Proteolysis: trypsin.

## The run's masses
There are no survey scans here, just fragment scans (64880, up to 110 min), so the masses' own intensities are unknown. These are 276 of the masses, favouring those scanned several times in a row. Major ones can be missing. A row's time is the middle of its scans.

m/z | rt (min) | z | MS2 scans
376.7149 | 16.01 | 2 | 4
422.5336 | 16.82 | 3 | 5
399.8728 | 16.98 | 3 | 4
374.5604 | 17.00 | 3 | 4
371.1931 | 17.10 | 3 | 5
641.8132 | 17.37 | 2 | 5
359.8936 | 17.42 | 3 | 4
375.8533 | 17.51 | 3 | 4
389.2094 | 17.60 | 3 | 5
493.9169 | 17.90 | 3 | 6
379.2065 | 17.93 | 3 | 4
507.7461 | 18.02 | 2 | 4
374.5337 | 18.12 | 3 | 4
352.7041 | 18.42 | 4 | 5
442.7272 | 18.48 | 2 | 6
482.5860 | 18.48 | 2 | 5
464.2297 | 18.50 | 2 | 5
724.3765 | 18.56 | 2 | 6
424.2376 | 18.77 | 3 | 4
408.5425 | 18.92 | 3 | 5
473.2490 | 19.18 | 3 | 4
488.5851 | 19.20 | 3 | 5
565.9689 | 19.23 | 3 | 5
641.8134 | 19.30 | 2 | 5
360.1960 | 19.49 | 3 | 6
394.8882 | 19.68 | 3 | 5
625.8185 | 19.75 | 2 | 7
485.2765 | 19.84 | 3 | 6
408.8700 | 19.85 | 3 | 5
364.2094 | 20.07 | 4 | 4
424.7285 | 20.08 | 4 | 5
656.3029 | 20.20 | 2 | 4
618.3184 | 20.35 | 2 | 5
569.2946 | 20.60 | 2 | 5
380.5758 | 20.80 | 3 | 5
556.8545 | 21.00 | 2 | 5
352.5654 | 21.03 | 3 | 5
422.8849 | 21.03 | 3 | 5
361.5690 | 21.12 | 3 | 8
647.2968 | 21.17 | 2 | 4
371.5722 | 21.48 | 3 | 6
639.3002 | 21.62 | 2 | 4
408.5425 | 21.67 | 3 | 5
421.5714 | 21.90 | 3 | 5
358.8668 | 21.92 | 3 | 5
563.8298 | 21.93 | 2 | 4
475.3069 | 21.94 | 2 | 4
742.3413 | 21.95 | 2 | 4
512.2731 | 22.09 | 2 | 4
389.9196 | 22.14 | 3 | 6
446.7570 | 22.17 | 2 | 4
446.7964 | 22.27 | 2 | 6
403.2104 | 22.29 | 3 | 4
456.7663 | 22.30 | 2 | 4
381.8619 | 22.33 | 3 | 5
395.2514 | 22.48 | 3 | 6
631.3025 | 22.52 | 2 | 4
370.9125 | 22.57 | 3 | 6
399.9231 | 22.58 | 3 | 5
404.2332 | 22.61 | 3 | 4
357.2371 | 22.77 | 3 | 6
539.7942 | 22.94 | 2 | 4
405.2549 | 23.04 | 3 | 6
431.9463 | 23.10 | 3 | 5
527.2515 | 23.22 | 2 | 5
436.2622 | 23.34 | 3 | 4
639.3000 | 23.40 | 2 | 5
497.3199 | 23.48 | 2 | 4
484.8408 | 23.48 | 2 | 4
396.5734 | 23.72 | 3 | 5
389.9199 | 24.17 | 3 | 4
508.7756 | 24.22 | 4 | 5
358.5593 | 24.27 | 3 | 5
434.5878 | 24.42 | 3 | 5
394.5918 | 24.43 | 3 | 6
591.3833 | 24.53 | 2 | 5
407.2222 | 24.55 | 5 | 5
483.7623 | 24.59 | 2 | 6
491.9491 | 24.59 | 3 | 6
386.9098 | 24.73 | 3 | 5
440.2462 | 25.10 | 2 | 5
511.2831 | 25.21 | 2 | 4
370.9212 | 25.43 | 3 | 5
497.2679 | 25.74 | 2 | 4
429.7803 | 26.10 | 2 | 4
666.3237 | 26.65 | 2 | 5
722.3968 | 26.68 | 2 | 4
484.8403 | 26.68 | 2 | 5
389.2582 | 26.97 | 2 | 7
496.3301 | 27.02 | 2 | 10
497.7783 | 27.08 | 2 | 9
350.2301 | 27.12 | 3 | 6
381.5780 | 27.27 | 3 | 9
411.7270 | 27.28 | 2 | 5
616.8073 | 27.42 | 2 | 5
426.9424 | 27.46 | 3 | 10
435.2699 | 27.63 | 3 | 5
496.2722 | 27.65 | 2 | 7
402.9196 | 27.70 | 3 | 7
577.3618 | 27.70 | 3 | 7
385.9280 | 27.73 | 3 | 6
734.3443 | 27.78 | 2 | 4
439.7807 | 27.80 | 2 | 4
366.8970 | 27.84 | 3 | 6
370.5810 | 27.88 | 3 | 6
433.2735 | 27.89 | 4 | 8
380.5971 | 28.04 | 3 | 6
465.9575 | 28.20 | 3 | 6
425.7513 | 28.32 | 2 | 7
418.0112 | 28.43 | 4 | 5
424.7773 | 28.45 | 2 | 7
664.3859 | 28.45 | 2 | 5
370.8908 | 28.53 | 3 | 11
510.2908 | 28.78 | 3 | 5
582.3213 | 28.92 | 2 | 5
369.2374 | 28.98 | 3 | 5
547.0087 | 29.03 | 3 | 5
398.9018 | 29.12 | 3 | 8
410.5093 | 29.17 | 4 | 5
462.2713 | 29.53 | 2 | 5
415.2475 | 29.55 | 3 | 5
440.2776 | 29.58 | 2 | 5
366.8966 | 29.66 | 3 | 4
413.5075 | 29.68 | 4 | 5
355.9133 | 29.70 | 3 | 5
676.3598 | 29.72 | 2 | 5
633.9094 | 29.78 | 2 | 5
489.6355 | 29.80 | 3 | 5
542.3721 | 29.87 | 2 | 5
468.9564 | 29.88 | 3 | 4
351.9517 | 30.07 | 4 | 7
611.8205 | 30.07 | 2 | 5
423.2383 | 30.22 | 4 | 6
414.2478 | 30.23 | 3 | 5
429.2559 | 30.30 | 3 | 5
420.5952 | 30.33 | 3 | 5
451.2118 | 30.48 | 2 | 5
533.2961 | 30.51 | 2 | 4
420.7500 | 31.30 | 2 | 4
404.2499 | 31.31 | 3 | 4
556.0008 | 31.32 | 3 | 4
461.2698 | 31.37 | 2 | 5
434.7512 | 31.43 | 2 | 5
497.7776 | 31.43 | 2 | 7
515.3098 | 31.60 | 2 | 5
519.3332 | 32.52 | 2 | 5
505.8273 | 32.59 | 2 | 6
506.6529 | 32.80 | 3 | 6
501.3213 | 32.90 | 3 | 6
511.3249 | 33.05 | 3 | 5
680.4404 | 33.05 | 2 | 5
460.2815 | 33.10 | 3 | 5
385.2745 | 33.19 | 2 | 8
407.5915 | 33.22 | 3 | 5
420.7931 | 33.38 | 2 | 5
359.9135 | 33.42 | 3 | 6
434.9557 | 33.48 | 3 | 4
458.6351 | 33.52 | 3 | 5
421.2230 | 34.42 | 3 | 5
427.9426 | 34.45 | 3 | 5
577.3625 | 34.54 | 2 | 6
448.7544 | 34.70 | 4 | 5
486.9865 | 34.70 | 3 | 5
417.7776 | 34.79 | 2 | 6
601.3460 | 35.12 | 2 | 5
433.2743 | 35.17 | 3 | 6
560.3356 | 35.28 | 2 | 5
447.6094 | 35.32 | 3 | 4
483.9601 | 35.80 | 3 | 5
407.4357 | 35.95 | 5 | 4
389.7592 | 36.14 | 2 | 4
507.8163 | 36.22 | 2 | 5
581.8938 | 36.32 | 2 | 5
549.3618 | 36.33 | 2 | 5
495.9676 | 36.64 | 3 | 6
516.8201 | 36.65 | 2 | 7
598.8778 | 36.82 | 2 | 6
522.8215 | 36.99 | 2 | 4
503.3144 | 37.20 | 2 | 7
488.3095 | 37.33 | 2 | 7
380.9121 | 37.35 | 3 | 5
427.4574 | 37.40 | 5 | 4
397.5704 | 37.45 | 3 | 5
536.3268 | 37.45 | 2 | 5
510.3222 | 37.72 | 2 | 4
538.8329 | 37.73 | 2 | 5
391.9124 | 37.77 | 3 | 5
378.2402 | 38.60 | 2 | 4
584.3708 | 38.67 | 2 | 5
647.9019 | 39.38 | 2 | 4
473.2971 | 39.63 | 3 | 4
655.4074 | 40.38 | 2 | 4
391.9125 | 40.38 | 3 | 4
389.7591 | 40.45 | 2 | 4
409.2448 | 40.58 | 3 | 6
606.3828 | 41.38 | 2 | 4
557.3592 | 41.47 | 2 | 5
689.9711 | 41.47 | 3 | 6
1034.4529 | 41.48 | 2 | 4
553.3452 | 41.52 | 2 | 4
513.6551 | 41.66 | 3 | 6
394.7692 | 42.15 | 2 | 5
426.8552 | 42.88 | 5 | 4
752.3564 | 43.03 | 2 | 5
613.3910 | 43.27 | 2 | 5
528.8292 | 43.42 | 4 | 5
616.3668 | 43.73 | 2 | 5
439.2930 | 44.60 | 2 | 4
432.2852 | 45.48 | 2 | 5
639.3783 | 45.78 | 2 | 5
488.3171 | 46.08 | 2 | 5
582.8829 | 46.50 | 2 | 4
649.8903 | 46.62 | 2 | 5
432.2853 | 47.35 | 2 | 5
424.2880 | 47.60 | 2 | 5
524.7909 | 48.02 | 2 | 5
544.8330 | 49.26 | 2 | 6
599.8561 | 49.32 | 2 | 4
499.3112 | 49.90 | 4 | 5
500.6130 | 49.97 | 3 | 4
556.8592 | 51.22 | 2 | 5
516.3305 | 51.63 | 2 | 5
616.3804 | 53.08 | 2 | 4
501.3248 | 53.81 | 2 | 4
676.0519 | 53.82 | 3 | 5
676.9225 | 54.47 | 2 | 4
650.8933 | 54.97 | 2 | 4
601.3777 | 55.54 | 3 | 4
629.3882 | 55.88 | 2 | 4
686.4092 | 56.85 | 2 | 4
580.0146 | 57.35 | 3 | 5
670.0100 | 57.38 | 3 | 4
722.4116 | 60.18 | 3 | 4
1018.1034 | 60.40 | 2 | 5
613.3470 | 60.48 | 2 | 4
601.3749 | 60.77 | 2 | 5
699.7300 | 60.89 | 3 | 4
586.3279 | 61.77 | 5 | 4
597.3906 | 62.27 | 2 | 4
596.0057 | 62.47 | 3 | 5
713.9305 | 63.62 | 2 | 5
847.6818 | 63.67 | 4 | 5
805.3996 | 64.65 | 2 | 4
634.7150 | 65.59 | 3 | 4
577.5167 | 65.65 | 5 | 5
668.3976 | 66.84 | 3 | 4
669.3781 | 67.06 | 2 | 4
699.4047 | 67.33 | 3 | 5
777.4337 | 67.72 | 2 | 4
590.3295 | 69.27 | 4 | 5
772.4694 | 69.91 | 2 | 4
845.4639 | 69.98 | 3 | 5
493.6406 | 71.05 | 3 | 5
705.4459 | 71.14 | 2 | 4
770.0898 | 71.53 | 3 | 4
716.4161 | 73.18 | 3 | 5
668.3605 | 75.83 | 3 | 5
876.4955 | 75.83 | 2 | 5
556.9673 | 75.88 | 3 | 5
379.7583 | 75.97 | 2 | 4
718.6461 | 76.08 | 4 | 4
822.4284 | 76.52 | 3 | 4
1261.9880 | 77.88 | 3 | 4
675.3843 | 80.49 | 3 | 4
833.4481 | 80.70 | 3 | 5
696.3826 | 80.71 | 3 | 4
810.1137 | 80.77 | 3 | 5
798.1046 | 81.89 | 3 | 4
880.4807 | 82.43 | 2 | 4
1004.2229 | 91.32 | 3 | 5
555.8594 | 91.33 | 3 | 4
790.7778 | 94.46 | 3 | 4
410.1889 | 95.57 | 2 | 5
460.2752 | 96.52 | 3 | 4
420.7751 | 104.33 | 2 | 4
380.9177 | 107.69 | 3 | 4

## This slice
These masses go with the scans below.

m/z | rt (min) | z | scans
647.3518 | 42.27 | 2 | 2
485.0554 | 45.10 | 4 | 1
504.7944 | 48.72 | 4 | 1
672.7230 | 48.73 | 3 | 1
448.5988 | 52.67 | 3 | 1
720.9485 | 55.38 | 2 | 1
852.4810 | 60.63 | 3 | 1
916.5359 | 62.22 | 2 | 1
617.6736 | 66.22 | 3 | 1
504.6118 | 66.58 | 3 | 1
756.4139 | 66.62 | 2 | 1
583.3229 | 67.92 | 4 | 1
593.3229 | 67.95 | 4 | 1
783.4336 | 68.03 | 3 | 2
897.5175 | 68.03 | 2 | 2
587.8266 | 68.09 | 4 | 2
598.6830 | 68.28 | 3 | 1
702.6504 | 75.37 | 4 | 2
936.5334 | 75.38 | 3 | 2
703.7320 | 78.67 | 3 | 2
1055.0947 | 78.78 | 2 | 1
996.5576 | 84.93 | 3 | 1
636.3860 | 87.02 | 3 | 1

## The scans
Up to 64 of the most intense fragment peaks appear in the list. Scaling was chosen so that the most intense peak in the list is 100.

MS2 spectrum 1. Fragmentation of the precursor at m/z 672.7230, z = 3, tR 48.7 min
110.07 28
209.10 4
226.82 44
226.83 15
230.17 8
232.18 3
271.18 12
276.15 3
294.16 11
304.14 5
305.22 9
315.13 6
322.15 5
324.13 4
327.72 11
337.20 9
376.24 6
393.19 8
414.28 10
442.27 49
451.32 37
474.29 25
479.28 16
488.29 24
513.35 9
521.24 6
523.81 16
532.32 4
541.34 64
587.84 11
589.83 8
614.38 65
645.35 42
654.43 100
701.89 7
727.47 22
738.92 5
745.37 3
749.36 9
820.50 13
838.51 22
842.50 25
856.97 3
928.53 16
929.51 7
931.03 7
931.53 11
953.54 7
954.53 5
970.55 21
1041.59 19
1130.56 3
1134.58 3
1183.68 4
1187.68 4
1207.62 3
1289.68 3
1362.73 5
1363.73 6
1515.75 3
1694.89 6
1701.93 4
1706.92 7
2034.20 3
Interpretation: (tmtpro)-HVLPSHAQDIYK(tmtpro)
Estimated confidence: high
Fragment ions:
  110.07 Imm-H
  209.10 internal HA
  271.18 b2 2+
  304.14 internal PSH-H2O
  305.22 intact tag
  315.13 internal AQD
  322.15 internal PSH
  327.72 b3 2+
  376.24 b4 2+
  393.19 internal PSHA
  414.28 a1
  442.27 b1
  451.32 y1
  479.28 b6-H2O 2+
  488.29 b6 2+
  513.35 a2
  521.24 internal PSHAQ
  523.81 b7 2+
  541.34 b2
  587.84 b8 2+
  589.83 y7 2+
  614.38 y2
  645.35 b9 2+
  654.43 b3
  701.89 b10 2+
  727.47 y3
  820.50 b5-H2O
  838.51 b5
  842.50 y4
  953.54 y5-NH3
  970.55 y5
  1041.59 y6
  1289.68 b9
  1362.73 y9
  1363.73 y9 M+1

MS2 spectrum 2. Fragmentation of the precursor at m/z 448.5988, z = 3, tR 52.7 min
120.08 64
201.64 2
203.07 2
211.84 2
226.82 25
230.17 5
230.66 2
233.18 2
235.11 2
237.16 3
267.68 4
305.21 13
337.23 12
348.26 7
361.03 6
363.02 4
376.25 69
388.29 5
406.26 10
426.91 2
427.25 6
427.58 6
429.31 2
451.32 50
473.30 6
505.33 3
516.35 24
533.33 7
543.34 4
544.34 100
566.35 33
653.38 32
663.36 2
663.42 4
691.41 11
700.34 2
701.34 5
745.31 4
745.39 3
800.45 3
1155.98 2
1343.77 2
Interpretation: (tmtpro)-APAFSDK(tmtpro)
Estimated confidence: high
Fragment ions:
  120.08 Imm-F
  203.07 internal SD
  235.11 internal FS
  305.21 intact tag
  348.26 a1
  376.25 b1
  451.32 y1
  473.30 b2
  516.35 a3
  544.34 b3
  566.35 y2
  653.38 y3
  663.42 a4
  691.41 b4
  800.45 y4
  1343.77 p

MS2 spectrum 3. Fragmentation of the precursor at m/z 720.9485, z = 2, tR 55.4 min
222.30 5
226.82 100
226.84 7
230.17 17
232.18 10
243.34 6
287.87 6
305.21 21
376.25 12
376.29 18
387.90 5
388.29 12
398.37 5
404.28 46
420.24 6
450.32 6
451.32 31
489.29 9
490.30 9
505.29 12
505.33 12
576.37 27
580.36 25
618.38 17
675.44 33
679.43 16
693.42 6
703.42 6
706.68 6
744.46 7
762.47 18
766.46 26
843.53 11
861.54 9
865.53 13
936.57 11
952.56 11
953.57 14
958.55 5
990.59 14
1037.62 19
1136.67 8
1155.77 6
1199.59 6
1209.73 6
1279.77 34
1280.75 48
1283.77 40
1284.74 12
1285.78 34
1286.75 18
Interpretation: (tmtpro)-VTAVSVEK(tmtpro)
Estimated confidence: high
Fragment ions:
  305.21 intact tag
  376.29 a1
  404.28 b1
  451.32 y1
  505.33 b2
  576.37 b3
  580.36 y2
  675.44 b4
  679.43 y3
  744.46 b5-H2O
  762.47 b5
  766.46 y4
  843.53 b6-H2O
  861.54 b6
  865.53 y5
  936.57 y6
  990.59 b7
  1037.62 y7

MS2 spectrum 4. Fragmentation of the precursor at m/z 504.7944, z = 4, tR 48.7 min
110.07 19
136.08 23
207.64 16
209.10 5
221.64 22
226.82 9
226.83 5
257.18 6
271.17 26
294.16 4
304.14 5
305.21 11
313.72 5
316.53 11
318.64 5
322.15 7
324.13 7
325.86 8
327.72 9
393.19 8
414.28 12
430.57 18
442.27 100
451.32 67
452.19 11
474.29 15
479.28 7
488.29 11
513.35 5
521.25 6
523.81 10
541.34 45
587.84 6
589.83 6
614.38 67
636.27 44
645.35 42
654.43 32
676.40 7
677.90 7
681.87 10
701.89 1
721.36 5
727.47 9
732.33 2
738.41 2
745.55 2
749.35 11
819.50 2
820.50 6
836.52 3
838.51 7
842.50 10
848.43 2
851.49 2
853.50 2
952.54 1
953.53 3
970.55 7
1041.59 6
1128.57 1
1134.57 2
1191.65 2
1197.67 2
Same neutral mass as scan 1, in a different charge state and at about the same time. Recurring here: scan 1's b10 2+, y1, y2, y3, y4, y5, y6 and y7 2+.
Interpretation: (tmtpro)-HVLPSHAQDIYK(tmtpro)
Estimated confidence: high
Fragment ions:
  110.07 Imm-H
  136.08 Imm-Y
  209.10 internal HA
  221.64 b1 2+
  271.17 b2 2+
  304.14 internal PSH-H2O
  305.21 intact tag
  322.15 internal PSH
  325.86 b6 3+
  327.72 b3 2+
  393.19 internal PSHA
  414.28 a1
  430.57 b9 3+
  442.27 b1
  451.32 y1
  452.19 internal HAQD
  479.28 b6-H2O 2+
  488.29 b6 2+
  513.35 a2
  521.25 internal PSHAQ
  523.81 b7 2+
  541.34 b2
  587.84 b8 2+
  589.83 y7 2+
  614.38 y2
  636.27 internal PSHAQD
  645.35 b9 2+
  654.43 b3
  681.87 y9 2+
  701.89 b10 2+
  727.47 y3
  738.41 y10 2+
  820.50 b5-H2O
  838.51 b5
  842.50 y4
  952.54 y5-H2O
  953.53 y5-NH3
  970.55 y5
  1041.59 y6

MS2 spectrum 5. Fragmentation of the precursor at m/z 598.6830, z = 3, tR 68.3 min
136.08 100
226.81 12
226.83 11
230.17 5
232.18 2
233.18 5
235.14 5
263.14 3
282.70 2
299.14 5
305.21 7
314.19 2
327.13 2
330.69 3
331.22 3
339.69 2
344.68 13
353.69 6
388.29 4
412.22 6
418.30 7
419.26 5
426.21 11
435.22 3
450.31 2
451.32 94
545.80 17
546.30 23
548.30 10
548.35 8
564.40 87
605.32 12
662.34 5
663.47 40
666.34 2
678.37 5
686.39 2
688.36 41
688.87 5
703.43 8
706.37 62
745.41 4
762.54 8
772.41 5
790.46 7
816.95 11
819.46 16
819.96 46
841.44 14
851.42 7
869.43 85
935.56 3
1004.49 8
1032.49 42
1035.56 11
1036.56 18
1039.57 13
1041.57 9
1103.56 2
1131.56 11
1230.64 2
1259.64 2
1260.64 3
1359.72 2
Interpretation: (tmtpro)-NEGTYYVVIK(tmtpro)
Estimated confidence: high
Fragment ions:
  136.08 Imm-Y
  235.14 internal YV-CO
  263.14 internal YV
  282.70 y2 2+
  299.14 internal YY-CO
  305.21 intact tag
  327.13 internal YY
  419.26 b1
  451.32 y1
  548.30 b2
  564.40 y2
  605.32 b3
  663.47 y3
  678.37 a4
  688.36 b4-H2O
  706.37 b4
  762.54 y4
  841.44 a5
  851.42 b5-H2O
  869.43 b5
  1004.49 a6
  1032.49 b6
  1103.56 a7
  1131.56 b7
  1230.64 b8

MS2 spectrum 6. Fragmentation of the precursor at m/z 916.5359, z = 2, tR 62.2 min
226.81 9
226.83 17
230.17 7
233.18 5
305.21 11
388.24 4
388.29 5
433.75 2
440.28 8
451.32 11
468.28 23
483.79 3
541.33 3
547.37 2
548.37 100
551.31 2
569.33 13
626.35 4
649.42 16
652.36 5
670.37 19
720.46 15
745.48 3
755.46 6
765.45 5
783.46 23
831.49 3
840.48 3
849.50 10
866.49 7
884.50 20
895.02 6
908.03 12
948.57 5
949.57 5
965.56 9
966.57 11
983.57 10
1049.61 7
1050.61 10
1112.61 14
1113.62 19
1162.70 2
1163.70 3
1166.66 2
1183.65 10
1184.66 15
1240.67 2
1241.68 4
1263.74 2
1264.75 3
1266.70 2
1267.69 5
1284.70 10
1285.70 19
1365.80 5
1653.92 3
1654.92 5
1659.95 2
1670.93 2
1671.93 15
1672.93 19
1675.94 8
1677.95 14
Interpretation: (tmtpro)-YTTITVEATPK(tmtpro)
Estimated confidence: high
Fragment ions:
  305.21 intact tag
  440.28 a1
  451.32 y1
  468.28 b1
  541.33 a2
  548.37 y2
  551.31 b2-H2O
  569.33 b2
  649.42 y3
  652.36 b3-H2O
  670.37 b3
  720.46 y4
  755.46 a4
  765.45 b4-H2O
  783.46 b4
  831.49 y5-H2O
  849.50 y5
  866.49 b5-H2O
  884.50 b5
  908.03 p-NH3 2+
  948.57 y6
  949.57 y6 M+1
  965.56 b6-H2O
  966.57 b6-H2O M+1
  983.57 b6
  1049.61 y7
  1112.61 b7
  1113.62 b7 M+1
  1162.70 y8
  1163.70 y8 M+1
  1183.65 b8
  1263.74 y9
  1264.75 y9 M+1
  1266.70 b9-H2O
  1284.70 b9

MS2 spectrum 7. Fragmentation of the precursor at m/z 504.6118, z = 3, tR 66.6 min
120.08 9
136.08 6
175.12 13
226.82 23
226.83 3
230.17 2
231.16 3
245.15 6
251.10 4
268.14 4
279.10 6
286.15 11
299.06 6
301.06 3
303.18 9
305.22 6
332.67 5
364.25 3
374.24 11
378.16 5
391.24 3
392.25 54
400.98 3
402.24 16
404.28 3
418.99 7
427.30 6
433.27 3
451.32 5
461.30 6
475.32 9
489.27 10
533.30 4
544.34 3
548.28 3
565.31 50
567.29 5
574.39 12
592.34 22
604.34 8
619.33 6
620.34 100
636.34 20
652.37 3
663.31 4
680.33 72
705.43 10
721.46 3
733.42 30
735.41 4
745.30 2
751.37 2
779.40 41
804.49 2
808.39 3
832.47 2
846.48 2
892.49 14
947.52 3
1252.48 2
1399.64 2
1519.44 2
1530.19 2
Interpretation: (tmtpro)-SPMLVDYVQR
Estimated confidence: high
Fragment ions:
  136.08 Imm-Y
  175.12 y1
  251.10 internal DY-CO
  279.10 internal DY
  286.15 y2-NH3
  303.18 y2
  305.22 intact tag
  364.25 a1
  378.16 internal VDY
  392.25 b1
  402.24 y3
  461.30 a2
  548.28 y4-NH3
  565.31 y4
  592.34 a3
  620.34 b3
  663.31 y5-NH3
  680.33 y5
  705.43 a4
  733.42 b4
  779.40 y6
  892.49 y7
  947.52 b6

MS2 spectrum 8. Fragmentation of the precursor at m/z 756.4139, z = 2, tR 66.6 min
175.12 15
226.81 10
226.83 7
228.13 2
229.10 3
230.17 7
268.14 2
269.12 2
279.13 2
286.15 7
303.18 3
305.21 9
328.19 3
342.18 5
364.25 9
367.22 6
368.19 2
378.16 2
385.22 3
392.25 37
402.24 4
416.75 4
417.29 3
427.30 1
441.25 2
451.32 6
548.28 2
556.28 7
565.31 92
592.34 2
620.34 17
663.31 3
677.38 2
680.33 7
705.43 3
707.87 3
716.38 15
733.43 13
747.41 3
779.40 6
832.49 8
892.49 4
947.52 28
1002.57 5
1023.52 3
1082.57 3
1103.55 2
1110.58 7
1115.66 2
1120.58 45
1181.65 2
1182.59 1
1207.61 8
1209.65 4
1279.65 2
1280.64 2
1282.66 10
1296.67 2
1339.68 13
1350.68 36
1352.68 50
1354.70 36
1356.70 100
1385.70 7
Same neutral mass as scan 7, at another charge and at about the same time. The peaks in common include that scan's b6, y1, y2, y3, y4, y5, y6 and y7.
Interpretation: (tmtpro)-SPMLVDYVQR
Estimated confidence: high
Fragment ions:
  175.12 y1
  228.13 internal VQ
  229.10 internal PM
  286.15 y2-NH3
  303.18 y2
  305.21 intact tag
  328.19 internal LVD
  342.18 internal PML
  364.25 a1
  378.16 internal VDY
  385.22 y3-NH3
  392.25 b1
  402.24 y3
  441.25 internal PMLV
  548.28 y4-NH3
  556.28 internal PMLVD
  565.31 y4
  592.34 a3
  620.34 b3
  663.31 y5-NH3
  680.33 y5
  705.43 a4
  733.43 b4
  747.41 p-H2O 2+
  779.40 y6
  832.49 b5
  892.49 y7
  947.52 b6
  1023.52 y8
  1103.55 y9-NH3
  1110.58 b7
  1120.58 y9
  1181.65 a8
  1209.65 b8

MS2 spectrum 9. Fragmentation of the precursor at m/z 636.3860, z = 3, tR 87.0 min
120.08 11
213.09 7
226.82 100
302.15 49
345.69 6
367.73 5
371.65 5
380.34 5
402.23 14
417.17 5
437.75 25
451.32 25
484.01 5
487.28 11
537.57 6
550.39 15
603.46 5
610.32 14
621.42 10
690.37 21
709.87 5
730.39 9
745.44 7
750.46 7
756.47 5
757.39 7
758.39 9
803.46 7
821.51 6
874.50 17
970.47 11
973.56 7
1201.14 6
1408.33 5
Interpretation: (tmtpro)-NAEALAVIAEAVK(tmtpro)
Estimated confidence: high
Fragment ions:
  451.32 y1
  550.39 y2
  621.42 y3
  690.37 b4
  750.46 y4
  803.46 b5
  821.51 y5
  874.50 b6
  973.56 b7

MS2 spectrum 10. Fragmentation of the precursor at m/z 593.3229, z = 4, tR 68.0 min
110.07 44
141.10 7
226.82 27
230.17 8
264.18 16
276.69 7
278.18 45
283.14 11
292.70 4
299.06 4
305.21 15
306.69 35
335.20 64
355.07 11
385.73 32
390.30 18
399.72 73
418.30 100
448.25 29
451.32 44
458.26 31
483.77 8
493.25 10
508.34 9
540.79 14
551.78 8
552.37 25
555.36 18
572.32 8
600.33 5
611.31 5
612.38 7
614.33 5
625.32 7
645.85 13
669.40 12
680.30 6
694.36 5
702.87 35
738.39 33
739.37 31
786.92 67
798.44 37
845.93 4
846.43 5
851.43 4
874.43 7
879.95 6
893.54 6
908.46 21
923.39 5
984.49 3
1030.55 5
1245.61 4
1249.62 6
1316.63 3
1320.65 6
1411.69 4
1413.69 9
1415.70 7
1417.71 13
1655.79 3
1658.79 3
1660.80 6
Interpretation: (tmtpro)-LHGGEPANFLDVGGGATK(tmtpro) and a sodium ion in place of a proton (+21.982 Da), position not fixed by the fragments
Estimated confidence: fairly high
Fragment ions:
  110.07 Imm-H
  276.69 y2 2+
  278.18 b2 2+
  283.14 internal PAN
  305.21 intact tag
  306.69 b3 2+
  335.20 b4 2+
  390.30 a1
  399.72 b5 2+
  418.30 b1
  448.25 b6 2+
  451.32 y1
  483.77 b7 2+
  540.79 b8 2+
  552.37 y2
  555.36 b2
  572.32 y9 2+
  612.38 b3
  614.33 b9 2+
  645.85 y10 2+
  669.40 b4
  680.30 internal PANFLD(na)
  694.36 y11-NH3 2+
  702.87 y11 2+
  738.39 y12 2+
  739.37 b11 2+
  786.92 y13 2+
  798.44 b5
  845.93 b14 2+
  846.43 b14 2+ M+1
  851.43 y14 2+
  874.43 b15 2+
  879.95 y15 2+
  893.54 y7
  908.46 y16 2+
  1030.55 y8

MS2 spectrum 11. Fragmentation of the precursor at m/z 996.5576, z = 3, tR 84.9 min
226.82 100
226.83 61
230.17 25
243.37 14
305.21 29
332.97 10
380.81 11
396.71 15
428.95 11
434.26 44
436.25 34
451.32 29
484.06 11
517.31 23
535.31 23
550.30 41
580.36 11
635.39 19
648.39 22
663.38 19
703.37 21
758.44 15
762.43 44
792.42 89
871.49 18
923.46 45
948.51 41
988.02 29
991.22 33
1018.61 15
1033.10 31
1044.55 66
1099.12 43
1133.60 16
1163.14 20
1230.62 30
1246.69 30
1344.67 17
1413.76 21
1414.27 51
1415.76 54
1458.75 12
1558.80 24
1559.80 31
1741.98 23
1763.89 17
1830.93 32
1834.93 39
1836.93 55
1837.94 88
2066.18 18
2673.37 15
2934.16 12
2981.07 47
Interpretation: (tmtpro)-MNIEMPILPENLNRPEIVEK(tmtpro)
Estimated confidence: high
Fragment ions:
  305.21 intact tag
  436.25 b1
  451.32 y1
  550.30 b2
  580.36 y2
  635.39 a3
  663.38 b3
  758.44 y10 2+
  792.42 b4
  871.49 y12 2+
  923.46 b5
  1018.61 y6
  1033.10 y15 2+
  1133.60 b7
  1163.14 y17 2+
  1246.69 b8
  1741.98 y12
Apparently also in the isolation window: (tmtpro)-ETLNWPMIGEQLTR (2+), giving y4 517.31, b2 535.31, b3 648.39, y6 703.37, b4 762.43, b5 948.51, y9 1044.55, y10 1230.62, y11 1344.67, y13 1558.80

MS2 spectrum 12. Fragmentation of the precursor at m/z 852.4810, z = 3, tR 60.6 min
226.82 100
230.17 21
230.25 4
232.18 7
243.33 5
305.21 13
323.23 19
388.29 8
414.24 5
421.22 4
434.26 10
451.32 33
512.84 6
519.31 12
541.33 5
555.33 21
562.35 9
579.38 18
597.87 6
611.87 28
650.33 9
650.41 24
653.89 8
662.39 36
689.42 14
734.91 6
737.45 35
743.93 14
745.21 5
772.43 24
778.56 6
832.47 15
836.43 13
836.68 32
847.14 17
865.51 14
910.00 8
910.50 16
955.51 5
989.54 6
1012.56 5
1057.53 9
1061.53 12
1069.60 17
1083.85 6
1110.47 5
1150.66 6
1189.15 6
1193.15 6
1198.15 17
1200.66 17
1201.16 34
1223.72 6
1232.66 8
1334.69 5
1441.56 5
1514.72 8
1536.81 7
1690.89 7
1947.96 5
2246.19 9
Interpretation: (tmtpro)-EK(tmtpro)NELTYGFQSAQK(tmtpro)
Estimated confidence: high
Fragment ions:
  305.21 intact tag
  434.26 b1
  451.32 y1
  555.33 b4 2+
  562.35 y2-NH3
  579.38 y2
  611.87 b5 2+
  650.41 y3
  662.39 b6 2+
  734.91 b7-H2O 2+
  737.45 y4
  743.93 b7 2+
  772.43 b8 2+
  836.43 y12-H2O 2+
  865.51 y5
  910.00 b10 2+
  910.50 b10 2+ M+1
  1012.56 y6
  1069.60 y7
  1232.66 y8

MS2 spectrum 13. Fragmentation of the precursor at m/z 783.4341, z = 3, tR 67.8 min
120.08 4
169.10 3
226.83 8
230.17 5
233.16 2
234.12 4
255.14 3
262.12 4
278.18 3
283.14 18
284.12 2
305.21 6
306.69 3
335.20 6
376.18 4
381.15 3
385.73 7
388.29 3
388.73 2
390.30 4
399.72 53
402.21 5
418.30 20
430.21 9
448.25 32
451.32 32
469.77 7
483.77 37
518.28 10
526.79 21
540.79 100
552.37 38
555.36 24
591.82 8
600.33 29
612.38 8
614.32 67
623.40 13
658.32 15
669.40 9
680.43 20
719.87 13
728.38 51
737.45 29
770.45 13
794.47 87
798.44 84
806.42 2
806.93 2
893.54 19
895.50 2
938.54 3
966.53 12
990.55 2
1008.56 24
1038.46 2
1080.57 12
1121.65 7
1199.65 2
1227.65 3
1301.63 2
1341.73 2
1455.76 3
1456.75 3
Relative to scan 10, the neutral mass is about 21.98 Da lighter. Recurring here: that scan's b5 2+, b6 2+, b7 2+, b8 2+, b9 2+, y1, y2 and y7. Shifted by that mass, divided by the ion's charge: that scan's b11 2+ to 728.38, y8 to 1008.56.
Interpretation: (tmtpro)-LHGGEPANFLDVGGGATK(tmtpro)
Estimated confidence: high
Fragment ions:
  120.08 Imm-F
  169.10 internal PA
  234.12 internal NF-CO
  262.12 internal NF
  278.18 b2 2+
  283.14 internal PAN
  284.12 internal GEP
  305.21 intact tag
  306.69 b3 2+
  335.20 b4 2+
  376.18 internal FLD
  381.15 internal HGGE
  388.73 y6-H2O 2+
  390.30 a1
  399.72 b5 2+
  418.30 b1
  430.21 internal PANF
  448.25 b6 2+
  451.32 y1
  483.77 b7 2+
  540.79 b8 2+
  552.37 y2
  555.36 b2
  612.38 b3
  614.32 b9 2+
  623.40 y3
  658.32 internal PANFLD
  669.40 b4
  680.43 y4
  719.87 b11-NH3 2+
  728.38 b11 2+
  737.45 y5
  770.45 a5
  794.47 y6
  798.44 b5
  806.42 b13 2+
  806.93 b13 2+ M+1
  893.54 y7
  895.50 b6
  938.54 a7
  966.53 b7
  990.55 y8-H2O
  1008.56 y8
  1080.57 b8
  1121.65 y9
  1199.65 a9
  1227.65 b9
  1455.76 b11
  1456.75 b11 M+1

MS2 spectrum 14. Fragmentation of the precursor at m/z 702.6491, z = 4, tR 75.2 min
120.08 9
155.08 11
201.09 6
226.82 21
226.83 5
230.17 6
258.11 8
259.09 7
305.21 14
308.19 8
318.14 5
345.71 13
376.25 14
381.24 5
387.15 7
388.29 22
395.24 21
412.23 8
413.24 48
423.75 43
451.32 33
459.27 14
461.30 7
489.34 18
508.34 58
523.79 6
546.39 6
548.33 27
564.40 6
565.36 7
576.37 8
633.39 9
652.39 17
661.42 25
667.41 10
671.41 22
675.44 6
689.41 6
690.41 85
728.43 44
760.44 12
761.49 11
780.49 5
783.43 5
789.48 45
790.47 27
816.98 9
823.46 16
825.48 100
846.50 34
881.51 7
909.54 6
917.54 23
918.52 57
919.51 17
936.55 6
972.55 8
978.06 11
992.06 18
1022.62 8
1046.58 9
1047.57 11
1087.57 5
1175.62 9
Interpretation: (tmtpro)-ALSGGVGAEELK(tmtpro)DFPGYGK(tmtpro)
Estimated confidence: high
Fragment ions:
  120.08 Imm-F
  155.08 internal PG
  201.09 internal AE
  258.11 internal GAE
  259.09 internal EE
  305.21 intact tag
  318.14 internal PGY
  376.25 b1
  387.15 internal GAEE
  413.24 y5 2+
  451.32 y1
  489.34 b2
  508.34 y2
  546.39 internal LK(tmtpro)
  548.33 internal K(tmtpro)D
  576.37 b3
  633.39 b4
  661.42 internal LK(tmtpro)D
  671.41 y3
  675.44 internal ELK(tmtpro)
  690.41 b5
  728.43 y4
  760.44 y8 2+
  761.49 a6
  789.48 b6
  816.98 y9 2+
  825.48 y5
  846.50 b7
  881.51 y10 2+
  917.54 b8
  918.52 b13 2+
  972.55 y6
  992.06 b14 2+
  1046.58 b9
  1087.57 y7
  1175.62 b10

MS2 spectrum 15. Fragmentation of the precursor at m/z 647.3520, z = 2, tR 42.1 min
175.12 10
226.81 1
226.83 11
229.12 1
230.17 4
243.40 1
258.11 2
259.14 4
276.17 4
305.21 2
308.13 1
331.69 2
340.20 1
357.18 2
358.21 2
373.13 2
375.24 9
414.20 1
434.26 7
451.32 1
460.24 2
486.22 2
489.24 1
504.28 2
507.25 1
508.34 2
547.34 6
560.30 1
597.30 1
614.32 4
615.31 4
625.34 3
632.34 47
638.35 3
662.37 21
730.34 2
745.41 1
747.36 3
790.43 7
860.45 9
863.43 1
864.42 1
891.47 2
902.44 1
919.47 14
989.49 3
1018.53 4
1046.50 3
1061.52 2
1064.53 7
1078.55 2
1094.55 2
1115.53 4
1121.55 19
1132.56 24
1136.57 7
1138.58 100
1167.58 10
Interpretation: (tmtpro)-ELDQEVTR
Estimated confidence: high
Fragment ions:
  175.12 y1
  229.12 internal LD
  258.11 internal QE
  259.14 y2-NH3
  276.17 y2
  305.21 intact tag
  357.18 internal LDQ
  358.21 y3-NH3
  373.13 internal DQE
  375.24 y3
  434.26 b1
  486.22 internal LDQE
  504.28 y4
  547.34 b2
  614.32 y5-H2O
  615.31 y5-NH3
  632.34 y5
  638.35 p-H2O 2+
  662.37 b3
  730.34 y6-NH3
  747.36 y6
  790.43 b4
  860.45 y7
  891.47 a5
  902.44 b5-NH3
  919.47 b5
  1018.53 b6

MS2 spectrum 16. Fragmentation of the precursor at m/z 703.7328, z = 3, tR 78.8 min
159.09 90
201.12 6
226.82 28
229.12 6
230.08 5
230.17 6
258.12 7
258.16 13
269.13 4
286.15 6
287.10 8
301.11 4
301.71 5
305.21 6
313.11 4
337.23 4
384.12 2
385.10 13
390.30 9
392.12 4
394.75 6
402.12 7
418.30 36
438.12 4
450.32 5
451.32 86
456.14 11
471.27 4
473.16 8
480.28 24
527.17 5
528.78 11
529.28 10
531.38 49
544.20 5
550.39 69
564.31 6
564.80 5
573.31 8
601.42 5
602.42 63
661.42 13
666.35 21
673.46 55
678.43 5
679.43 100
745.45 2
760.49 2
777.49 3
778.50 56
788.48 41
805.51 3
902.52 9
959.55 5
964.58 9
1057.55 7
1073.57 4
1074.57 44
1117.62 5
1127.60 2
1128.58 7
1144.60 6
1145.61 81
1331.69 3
Interpretation: (tmtpro)-IIAADNGDAWVEVK(tmtpro)
Estimated confidence: high
Fragment ions:
  159.09 Imm-W
  201.12 internal VE-CO
  229.12 internal VE
  230.08 internal DN
  258.12 internal AW
  258.16 internal WV-CO
  286.15 internal WV
  287.10 internal DNG
  301.11 internal ADN
  305.21 intact tag
  390.30 a1
  402.12 internal DNGD
  418.30 b1
  451.32 y1
  531.38 b2
  550.39 y2
  602.42 b3
  661.42 y3-H2O
  673.46 b4
  679.43 y3
  760.49 y4-H2O
  778.50 y4
  788.48 b5
  902.52 b6
  959.55 b7
  964.58 y5
  1057.55 b8-NH3
  1074.57 b8
  1117.62 a9
  1127.60 b9-H2O
  1128.58 b9-NH3
  1145.61 b9
  1331.69 b10

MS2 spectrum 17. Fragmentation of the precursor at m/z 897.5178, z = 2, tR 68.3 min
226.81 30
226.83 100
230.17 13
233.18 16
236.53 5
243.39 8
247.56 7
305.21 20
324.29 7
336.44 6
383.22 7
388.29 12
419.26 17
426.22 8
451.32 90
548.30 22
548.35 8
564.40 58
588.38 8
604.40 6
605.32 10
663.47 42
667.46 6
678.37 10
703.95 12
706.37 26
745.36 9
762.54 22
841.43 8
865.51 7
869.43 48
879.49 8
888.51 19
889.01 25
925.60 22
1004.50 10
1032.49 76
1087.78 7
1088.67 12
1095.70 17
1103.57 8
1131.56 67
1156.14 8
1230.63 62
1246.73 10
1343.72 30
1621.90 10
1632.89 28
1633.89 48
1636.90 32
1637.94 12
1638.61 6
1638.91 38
Same neutral mass as scan 5, in a different charge state and at about the same time. Shared peaks include that scan's b5, b6, b7, b8, y1, y2, y3 and y4.
Interpretation: (tmtpro)-NEGTYYVVIK(tmtpro)
Estimated confidence: high
Fragment ions:
  305.21 intact tag
  419.26 b1
  451.32 y1
  548.30 b2
  564.40 y2
  605.32 b3
  663.47 y3
  678.37 a4
  706.37 b4
  762.54 y4
  869.43 b5
  888.51 p-H2O 2+
  889.01 p-NH3 2+
  925.60 y5
  1004.50 a6
  1032.49 b6
  1088.67 y6
  1103.57 a7
  1131.56 b7
  1230.63 b8
  1246.73 y8
  1343.72 b9

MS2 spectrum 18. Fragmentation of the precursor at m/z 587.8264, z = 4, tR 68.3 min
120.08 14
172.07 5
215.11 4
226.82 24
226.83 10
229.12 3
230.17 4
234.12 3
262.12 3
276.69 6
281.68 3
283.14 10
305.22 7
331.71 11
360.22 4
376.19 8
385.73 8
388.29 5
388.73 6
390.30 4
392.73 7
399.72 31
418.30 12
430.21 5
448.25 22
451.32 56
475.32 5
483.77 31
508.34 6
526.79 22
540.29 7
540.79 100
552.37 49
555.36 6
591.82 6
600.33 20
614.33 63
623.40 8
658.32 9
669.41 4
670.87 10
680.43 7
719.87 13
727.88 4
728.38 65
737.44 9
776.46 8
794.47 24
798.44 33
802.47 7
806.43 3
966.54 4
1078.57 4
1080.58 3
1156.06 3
The same neutral mass as scan 13, in a different charge state and at about the same time. Recurring here: scan 13's b11 2+, b13 2+, y1, y2, y3, y4, y5 and y6.
Interpretation: (tmtpro)-LHGGEPANFLDVGGGATK(tmtpro)
Estimated confidence: high
Fragment ions:
  120.08 Imm-F
  172.07 internal GGG
  229.12 internal LD
  234.12 internal NF-CO
  262.12 internal NF
  276.69 y2 2+
  283.14 internal PAN
  305.22 intact tag
  331.71 y4-H2O 2+
  360.22 y5-H2O 2+
  376.19 internal FLD
  388.73 y6-H2O 2+
  390.30 a1
  399.72 b5 2+
  418.30 b1
  430.21 internal PANF
  448.25 b6 2+
  451.32 y1
  483.77 b7 2+
  540.79 b8 2+
  552.37 y2
  555.36 b2
  614.33 b9 2+
  623.40 y3
  658.32 internal PANFLD
  669.41 b4
  670.87 b10 2+
  680.43 y4
  719.87 b11-NH3 2+
  728.38 b11 2+
  737.44 y5
  776.46 y6-H2O
  794.47 y6
  798.44 b5
  806.43 b13 2+
  966.54 b7
  1080.58 b8

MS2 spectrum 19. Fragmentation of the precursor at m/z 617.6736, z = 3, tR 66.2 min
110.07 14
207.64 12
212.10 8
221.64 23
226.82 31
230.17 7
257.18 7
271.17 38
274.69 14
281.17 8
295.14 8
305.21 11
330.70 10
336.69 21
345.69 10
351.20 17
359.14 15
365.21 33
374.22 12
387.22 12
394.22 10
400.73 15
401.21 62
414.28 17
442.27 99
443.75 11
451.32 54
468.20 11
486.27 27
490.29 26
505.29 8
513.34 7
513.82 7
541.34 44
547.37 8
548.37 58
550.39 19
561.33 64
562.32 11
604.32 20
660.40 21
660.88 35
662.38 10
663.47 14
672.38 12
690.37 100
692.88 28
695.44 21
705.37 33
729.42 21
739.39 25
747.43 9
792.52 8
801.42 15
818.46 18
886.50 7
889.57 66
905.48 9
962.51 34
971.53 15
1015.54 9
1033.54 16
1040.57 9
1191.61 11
Interpretation: (tmtpro)-GQAVSAAGSLTGQMLR
Estimated confidence: high
Fragment ions:
  271.17 y2-NH3
  305.21 intact tag
  401.21 y7-NH3 2+
  490.29 b2
  561.33 b3
  604.32 y5
  660.40 b4
  705.37 y6
  729.42 b5-H2O
  747.43 b5
  801.42 y7-NH3
  905.48 y8
  962.51 y9
  1015.54 b9-H2O
  1191.61 y12
Apparently also in the isolation window: (tmtpro)-HVMELGIPNM(ox)HPELVK(tmtpro) (4+), giving y1 451.32, b2 541.34, y2 550.39, y3 663.47, b3 672.38, y4 792.52, y5 889.57, b6 971.53

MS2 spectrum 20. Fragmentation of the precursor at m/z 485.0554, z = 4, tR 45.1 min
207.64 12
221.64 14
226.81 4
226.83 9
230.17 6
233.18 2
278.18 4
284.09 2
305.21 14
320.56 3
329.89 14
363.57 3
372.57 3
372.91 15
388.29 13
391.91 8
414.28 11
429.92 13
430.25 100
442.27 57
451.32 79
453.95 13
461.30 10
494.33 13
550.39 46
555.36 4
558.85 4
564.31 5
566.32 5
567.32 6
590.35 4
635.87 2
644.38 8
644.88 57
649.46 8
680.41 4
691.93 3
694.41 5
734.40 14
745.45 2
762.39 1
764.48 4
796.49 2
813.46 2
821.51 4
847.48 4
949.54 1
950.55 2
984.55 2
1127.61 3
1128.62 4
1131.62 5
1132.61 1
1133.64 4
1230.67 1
Interpretation: (tmtpro)-HIK(tmtpro)EGDVVK(tmtpro)
Estimated confidence: high
Fragment ions:
  221.64 b1 2+
  278.18 b2 2+
  305.21 intact tag
  329.89 b3 3+
  372.91 b4 3+
  391.91 b5 3+
  414.28 a1
  430.25 b6 3+
  442.27 b1
  451.32 y1
  494.33 b3 2+
  550.39 y2
  555.36 b2
  558.85 b4 2+
  635.87 b6-H2O 2+
  644.88 b6 2+
  649.46 y3
  691.93 y7 2+
  694.41 b7 2+
  734.40 internal K(tmtpro)EGD
  764.48 y4
  821.51 y5
  950.55 y6

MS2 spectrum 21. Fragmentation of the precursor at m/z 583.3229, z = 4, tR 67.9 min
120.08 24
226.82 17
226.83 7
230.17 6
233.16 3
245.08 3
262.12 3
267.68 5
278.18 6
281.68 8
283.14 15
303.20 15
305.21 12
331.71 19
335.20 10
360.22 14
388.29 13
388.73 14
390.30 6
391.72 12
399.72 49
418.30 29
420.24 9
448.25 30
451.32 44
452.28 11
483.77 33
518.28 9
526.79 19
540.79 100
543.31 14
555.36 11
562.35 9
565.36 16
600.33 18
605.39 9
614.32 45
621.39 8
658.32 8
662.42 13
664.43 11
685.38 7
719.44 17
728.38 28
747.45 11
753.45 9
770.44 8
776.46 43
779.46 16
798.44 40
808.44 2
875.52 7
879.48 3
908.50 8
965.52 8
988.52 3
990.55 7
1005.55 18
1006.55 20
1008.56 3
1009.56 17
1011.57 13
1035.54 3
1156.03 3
Relative to scan 18, the neutral mass is about 18.01 Da lighter. Shared peaks include that scan's b5, b5 2+, b6 2+, b7 2+, b8 2+, b9 2+, b11 2+ and y1. Moved by the same mass, divided by the ion's charge: scan 18's y2 2+ to 267.68, y3 to 605.39, y4 to 662.42, y5 to 719.44, y6 to 776.46.
Interpretation: (tmtpro)-LHGGEPANFLDVGGGAT(-h2o)K(tmtpro)
Estimated confidence: fairly high
Fragment ions:
  120.08 Imm-F
  262.12 internal NF
  267.68 y2 2+
  278.18 b2 2+
  283.14 internal PAN
  303.20 y3 2+
  305.21 intact tag
  331.71 y4 2+
  335.20 b4 2+
  360.22 y5 2+
  388.73 y6 2+
  390.30 a1
  399.72 b5 2+
  418.30 b1
  448.25 b6 2+
  451.32 y1
  483.77 b7 2+
  540.79 b8 2+
  555.36 b2
  605.39 y3
  614.32 b9 2+
  658.32 internal PANFLD
  662.42 y4
  719.44 y5
  728.38 b11 2+
  770.44 a5
  776.46 y6
  798.44 b5
  875.52 y7
  990.55 y8

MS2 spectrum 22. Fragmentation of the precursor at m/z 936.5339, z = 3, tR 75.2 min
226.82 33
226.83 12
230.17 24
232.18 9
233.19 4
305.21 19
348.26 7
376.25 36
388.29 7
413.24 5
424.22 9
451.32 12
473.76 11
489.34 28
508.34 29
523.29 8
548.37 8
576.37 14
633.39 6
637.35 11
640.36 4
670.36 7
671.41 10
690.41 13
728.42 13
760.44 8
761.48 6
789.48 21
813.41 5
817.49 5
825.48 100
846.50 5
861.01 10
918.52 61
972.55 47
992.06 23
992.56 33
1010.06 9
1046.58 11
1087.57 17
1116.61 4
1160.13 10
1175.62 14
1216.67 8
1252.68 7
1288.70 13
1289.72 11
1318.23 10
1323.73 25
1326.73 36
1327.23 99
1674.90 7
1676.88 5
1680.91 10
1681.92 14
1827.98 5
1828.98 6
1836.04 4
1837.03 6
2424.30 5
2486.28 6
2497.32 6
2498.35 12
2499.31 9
The same neutral mass as scan 14, at another charge and at about the same time. The peaks in common include that scan's y1, y2, y4, y5, y5 2+, y6, y7 and y8 2+.
Interpretation: (tmtpro)-ALSGGVGAEELK(tmtpro)DFPGYGK(tmtpro)
Estimated confidence: high
Fragment ions:
  305.21 intact tag
  348.26 a1
  376.25 b1
  413.24 y5 2+
  451.32 y1
  489.34 b2
  508.34 y2
  548.37 a3
  576.37 b3
  633.39 b4
  690.41 b5
  728.42 y4
  760.44 y8 2+
  761.48 a6
  789.48 b6
  825.48 y5
  846.50 b7
  861.01 b12 2+
  918.52 b13 2+
  972.55 y6
  992.06 b14 2+
  992.56 b14 2+ M+1
  1010.06 y13 2+
  1046.58 b9
  1087.57 y7
  1116.61 y16 2+
  1160.13 y17 2+
  1175.62 b10
  1216.67 y18 2+
  1288.70 b11
  1836.04 b13

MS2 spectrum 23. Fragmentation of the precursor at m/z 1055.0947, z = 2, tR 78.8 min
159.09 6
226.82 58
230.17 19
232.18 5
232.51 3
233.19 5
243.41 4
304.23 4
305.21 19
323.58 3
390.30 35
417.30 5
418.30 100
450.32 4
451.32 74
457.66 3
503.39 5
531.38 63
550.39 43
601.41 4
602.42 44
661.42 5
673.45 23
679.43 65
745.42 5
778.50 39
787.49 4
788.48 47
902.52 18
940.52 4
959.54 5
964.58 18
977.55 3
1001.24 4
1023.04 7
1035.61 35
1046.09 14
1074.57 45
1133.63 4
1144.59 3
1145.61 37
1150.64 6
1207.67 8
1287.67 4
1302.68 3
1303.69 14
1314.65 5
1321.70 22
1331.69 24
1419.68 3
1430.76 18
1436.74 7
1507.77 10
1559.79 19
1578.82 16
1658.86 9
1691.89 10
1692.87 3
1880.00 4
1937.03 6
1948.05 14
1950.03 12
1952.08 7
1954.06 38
Same neutral mass as scan 16, at another charge and at about the same time. Shared peaks include scan 16's b8, b9, b10, y1, y2, y3, y4 and y5.
Interpretation: (tmtpro)-IIAADNGDAWVEVK(tmtpro)
Estimated confidence: high
Fragment ions:
  159.09 Imm-W
  305.21 intact tag
  390.30 a1
  418.30 b1
  451.32 y1
  503.39 a2
  531.38 b2
  550.39 y2
  602.42 b3
  661.42 y3-H2O
  673.45 b4
  679.43 y3
  778.50 y4
  788.48 b5
  902.52 b6
  959.54 b7
  964.58 y5
  1035.61 y6
  1046.09 p-H2O 2+
  1074.57 b8
  1145.61 b9
  1150.64 y7
  1207.67 y8
  1303.69 y9-H2O
  1314.65 b10-NH3
  1321.70 y9
  1331.69 b10
  1430.76 b11
  1436.74 y10
  1507.77 y11
  1559.79 b12
  1578.82 y12
  1658.86 b13
  1691.89 y13

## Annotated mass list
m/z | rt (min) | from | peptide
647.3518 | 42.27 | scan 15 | (tmtpro)-ELDQEVTR
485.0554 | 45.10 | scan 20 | (tmtpro)-HIK(tmtpro)EGDVVK(tmtpro)
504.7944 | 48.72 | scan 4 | (tmtpro)-HVLPSHAQDIYK(tmtpro)
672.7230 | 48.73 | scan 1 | (tmtpro)-HVLPSHAQDIYK(tmtpro)
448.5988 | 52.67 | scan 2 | (tmtpro)-APAFSDK(tmtpro)
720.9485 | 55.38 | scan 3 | (tmtpro)-VTAVSVEK(tmtpro)
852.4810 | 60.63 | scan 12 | (tmtpro)-EK(tmtpro)NELTYGFQSAQK(tmtpro)
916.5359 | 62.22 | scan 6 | (tmtpro)-YTTITVEATPK(tmtpro)
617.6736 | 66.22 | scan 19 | (tmtpro)-GQAVSAAGSLTGQMLR
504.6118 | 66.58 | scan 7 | (tmtpro)-SPMLVDYVQR
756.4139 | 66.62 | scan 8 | (tmtpro)-SPMLVDYVQR
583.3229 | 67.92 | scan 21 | (tmtpro)-LHGGEPANFLDVGGGAT(-h2o)K(tmtpro)
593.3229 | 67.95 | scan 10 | (tmtpro)-LHGGEPANFLDVGGGATK(tmtpro) with a sodium ion in place of a proton (+21.982 Da); the site is not settled
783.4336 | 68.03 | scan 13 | (tmtpro)-LHGGEPANFLDVGGGATK(tmtpro)
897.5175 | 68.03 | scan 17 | (tmtpro)-NEGTYYVVIK(tmtpro)
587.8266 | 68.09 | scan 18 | (tmtpro)-LHGGEPANFLDVGGGATK(tmtpro)
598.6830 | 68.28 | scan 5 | (tmtpro)-NEGTYYVVIK(tmtpro)
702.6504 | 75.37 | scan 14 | (tmtpro)-ALSGGVGAEELK(tmtpro)DFPGYGK(tmtpro)
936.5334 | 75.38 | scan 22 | (tmtpro)-ALSGGVGAEELK(tmtpro)DFPGYGK(tmtpro)
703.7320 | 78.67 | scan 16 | (tmtpro)-IIAADNGDAWVEVK(tmtpro)
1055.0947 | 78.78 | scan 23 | (tmtpro)-IIAADNGDAWVEVK(tmtpro)
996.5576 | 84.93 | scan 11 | (tmtpro)-MNIEMPILPENLNRPEIVEK(tmtpro)
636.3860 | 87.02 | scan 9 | (tmtpro)-NAEALAVIAEAVK(tmtpro)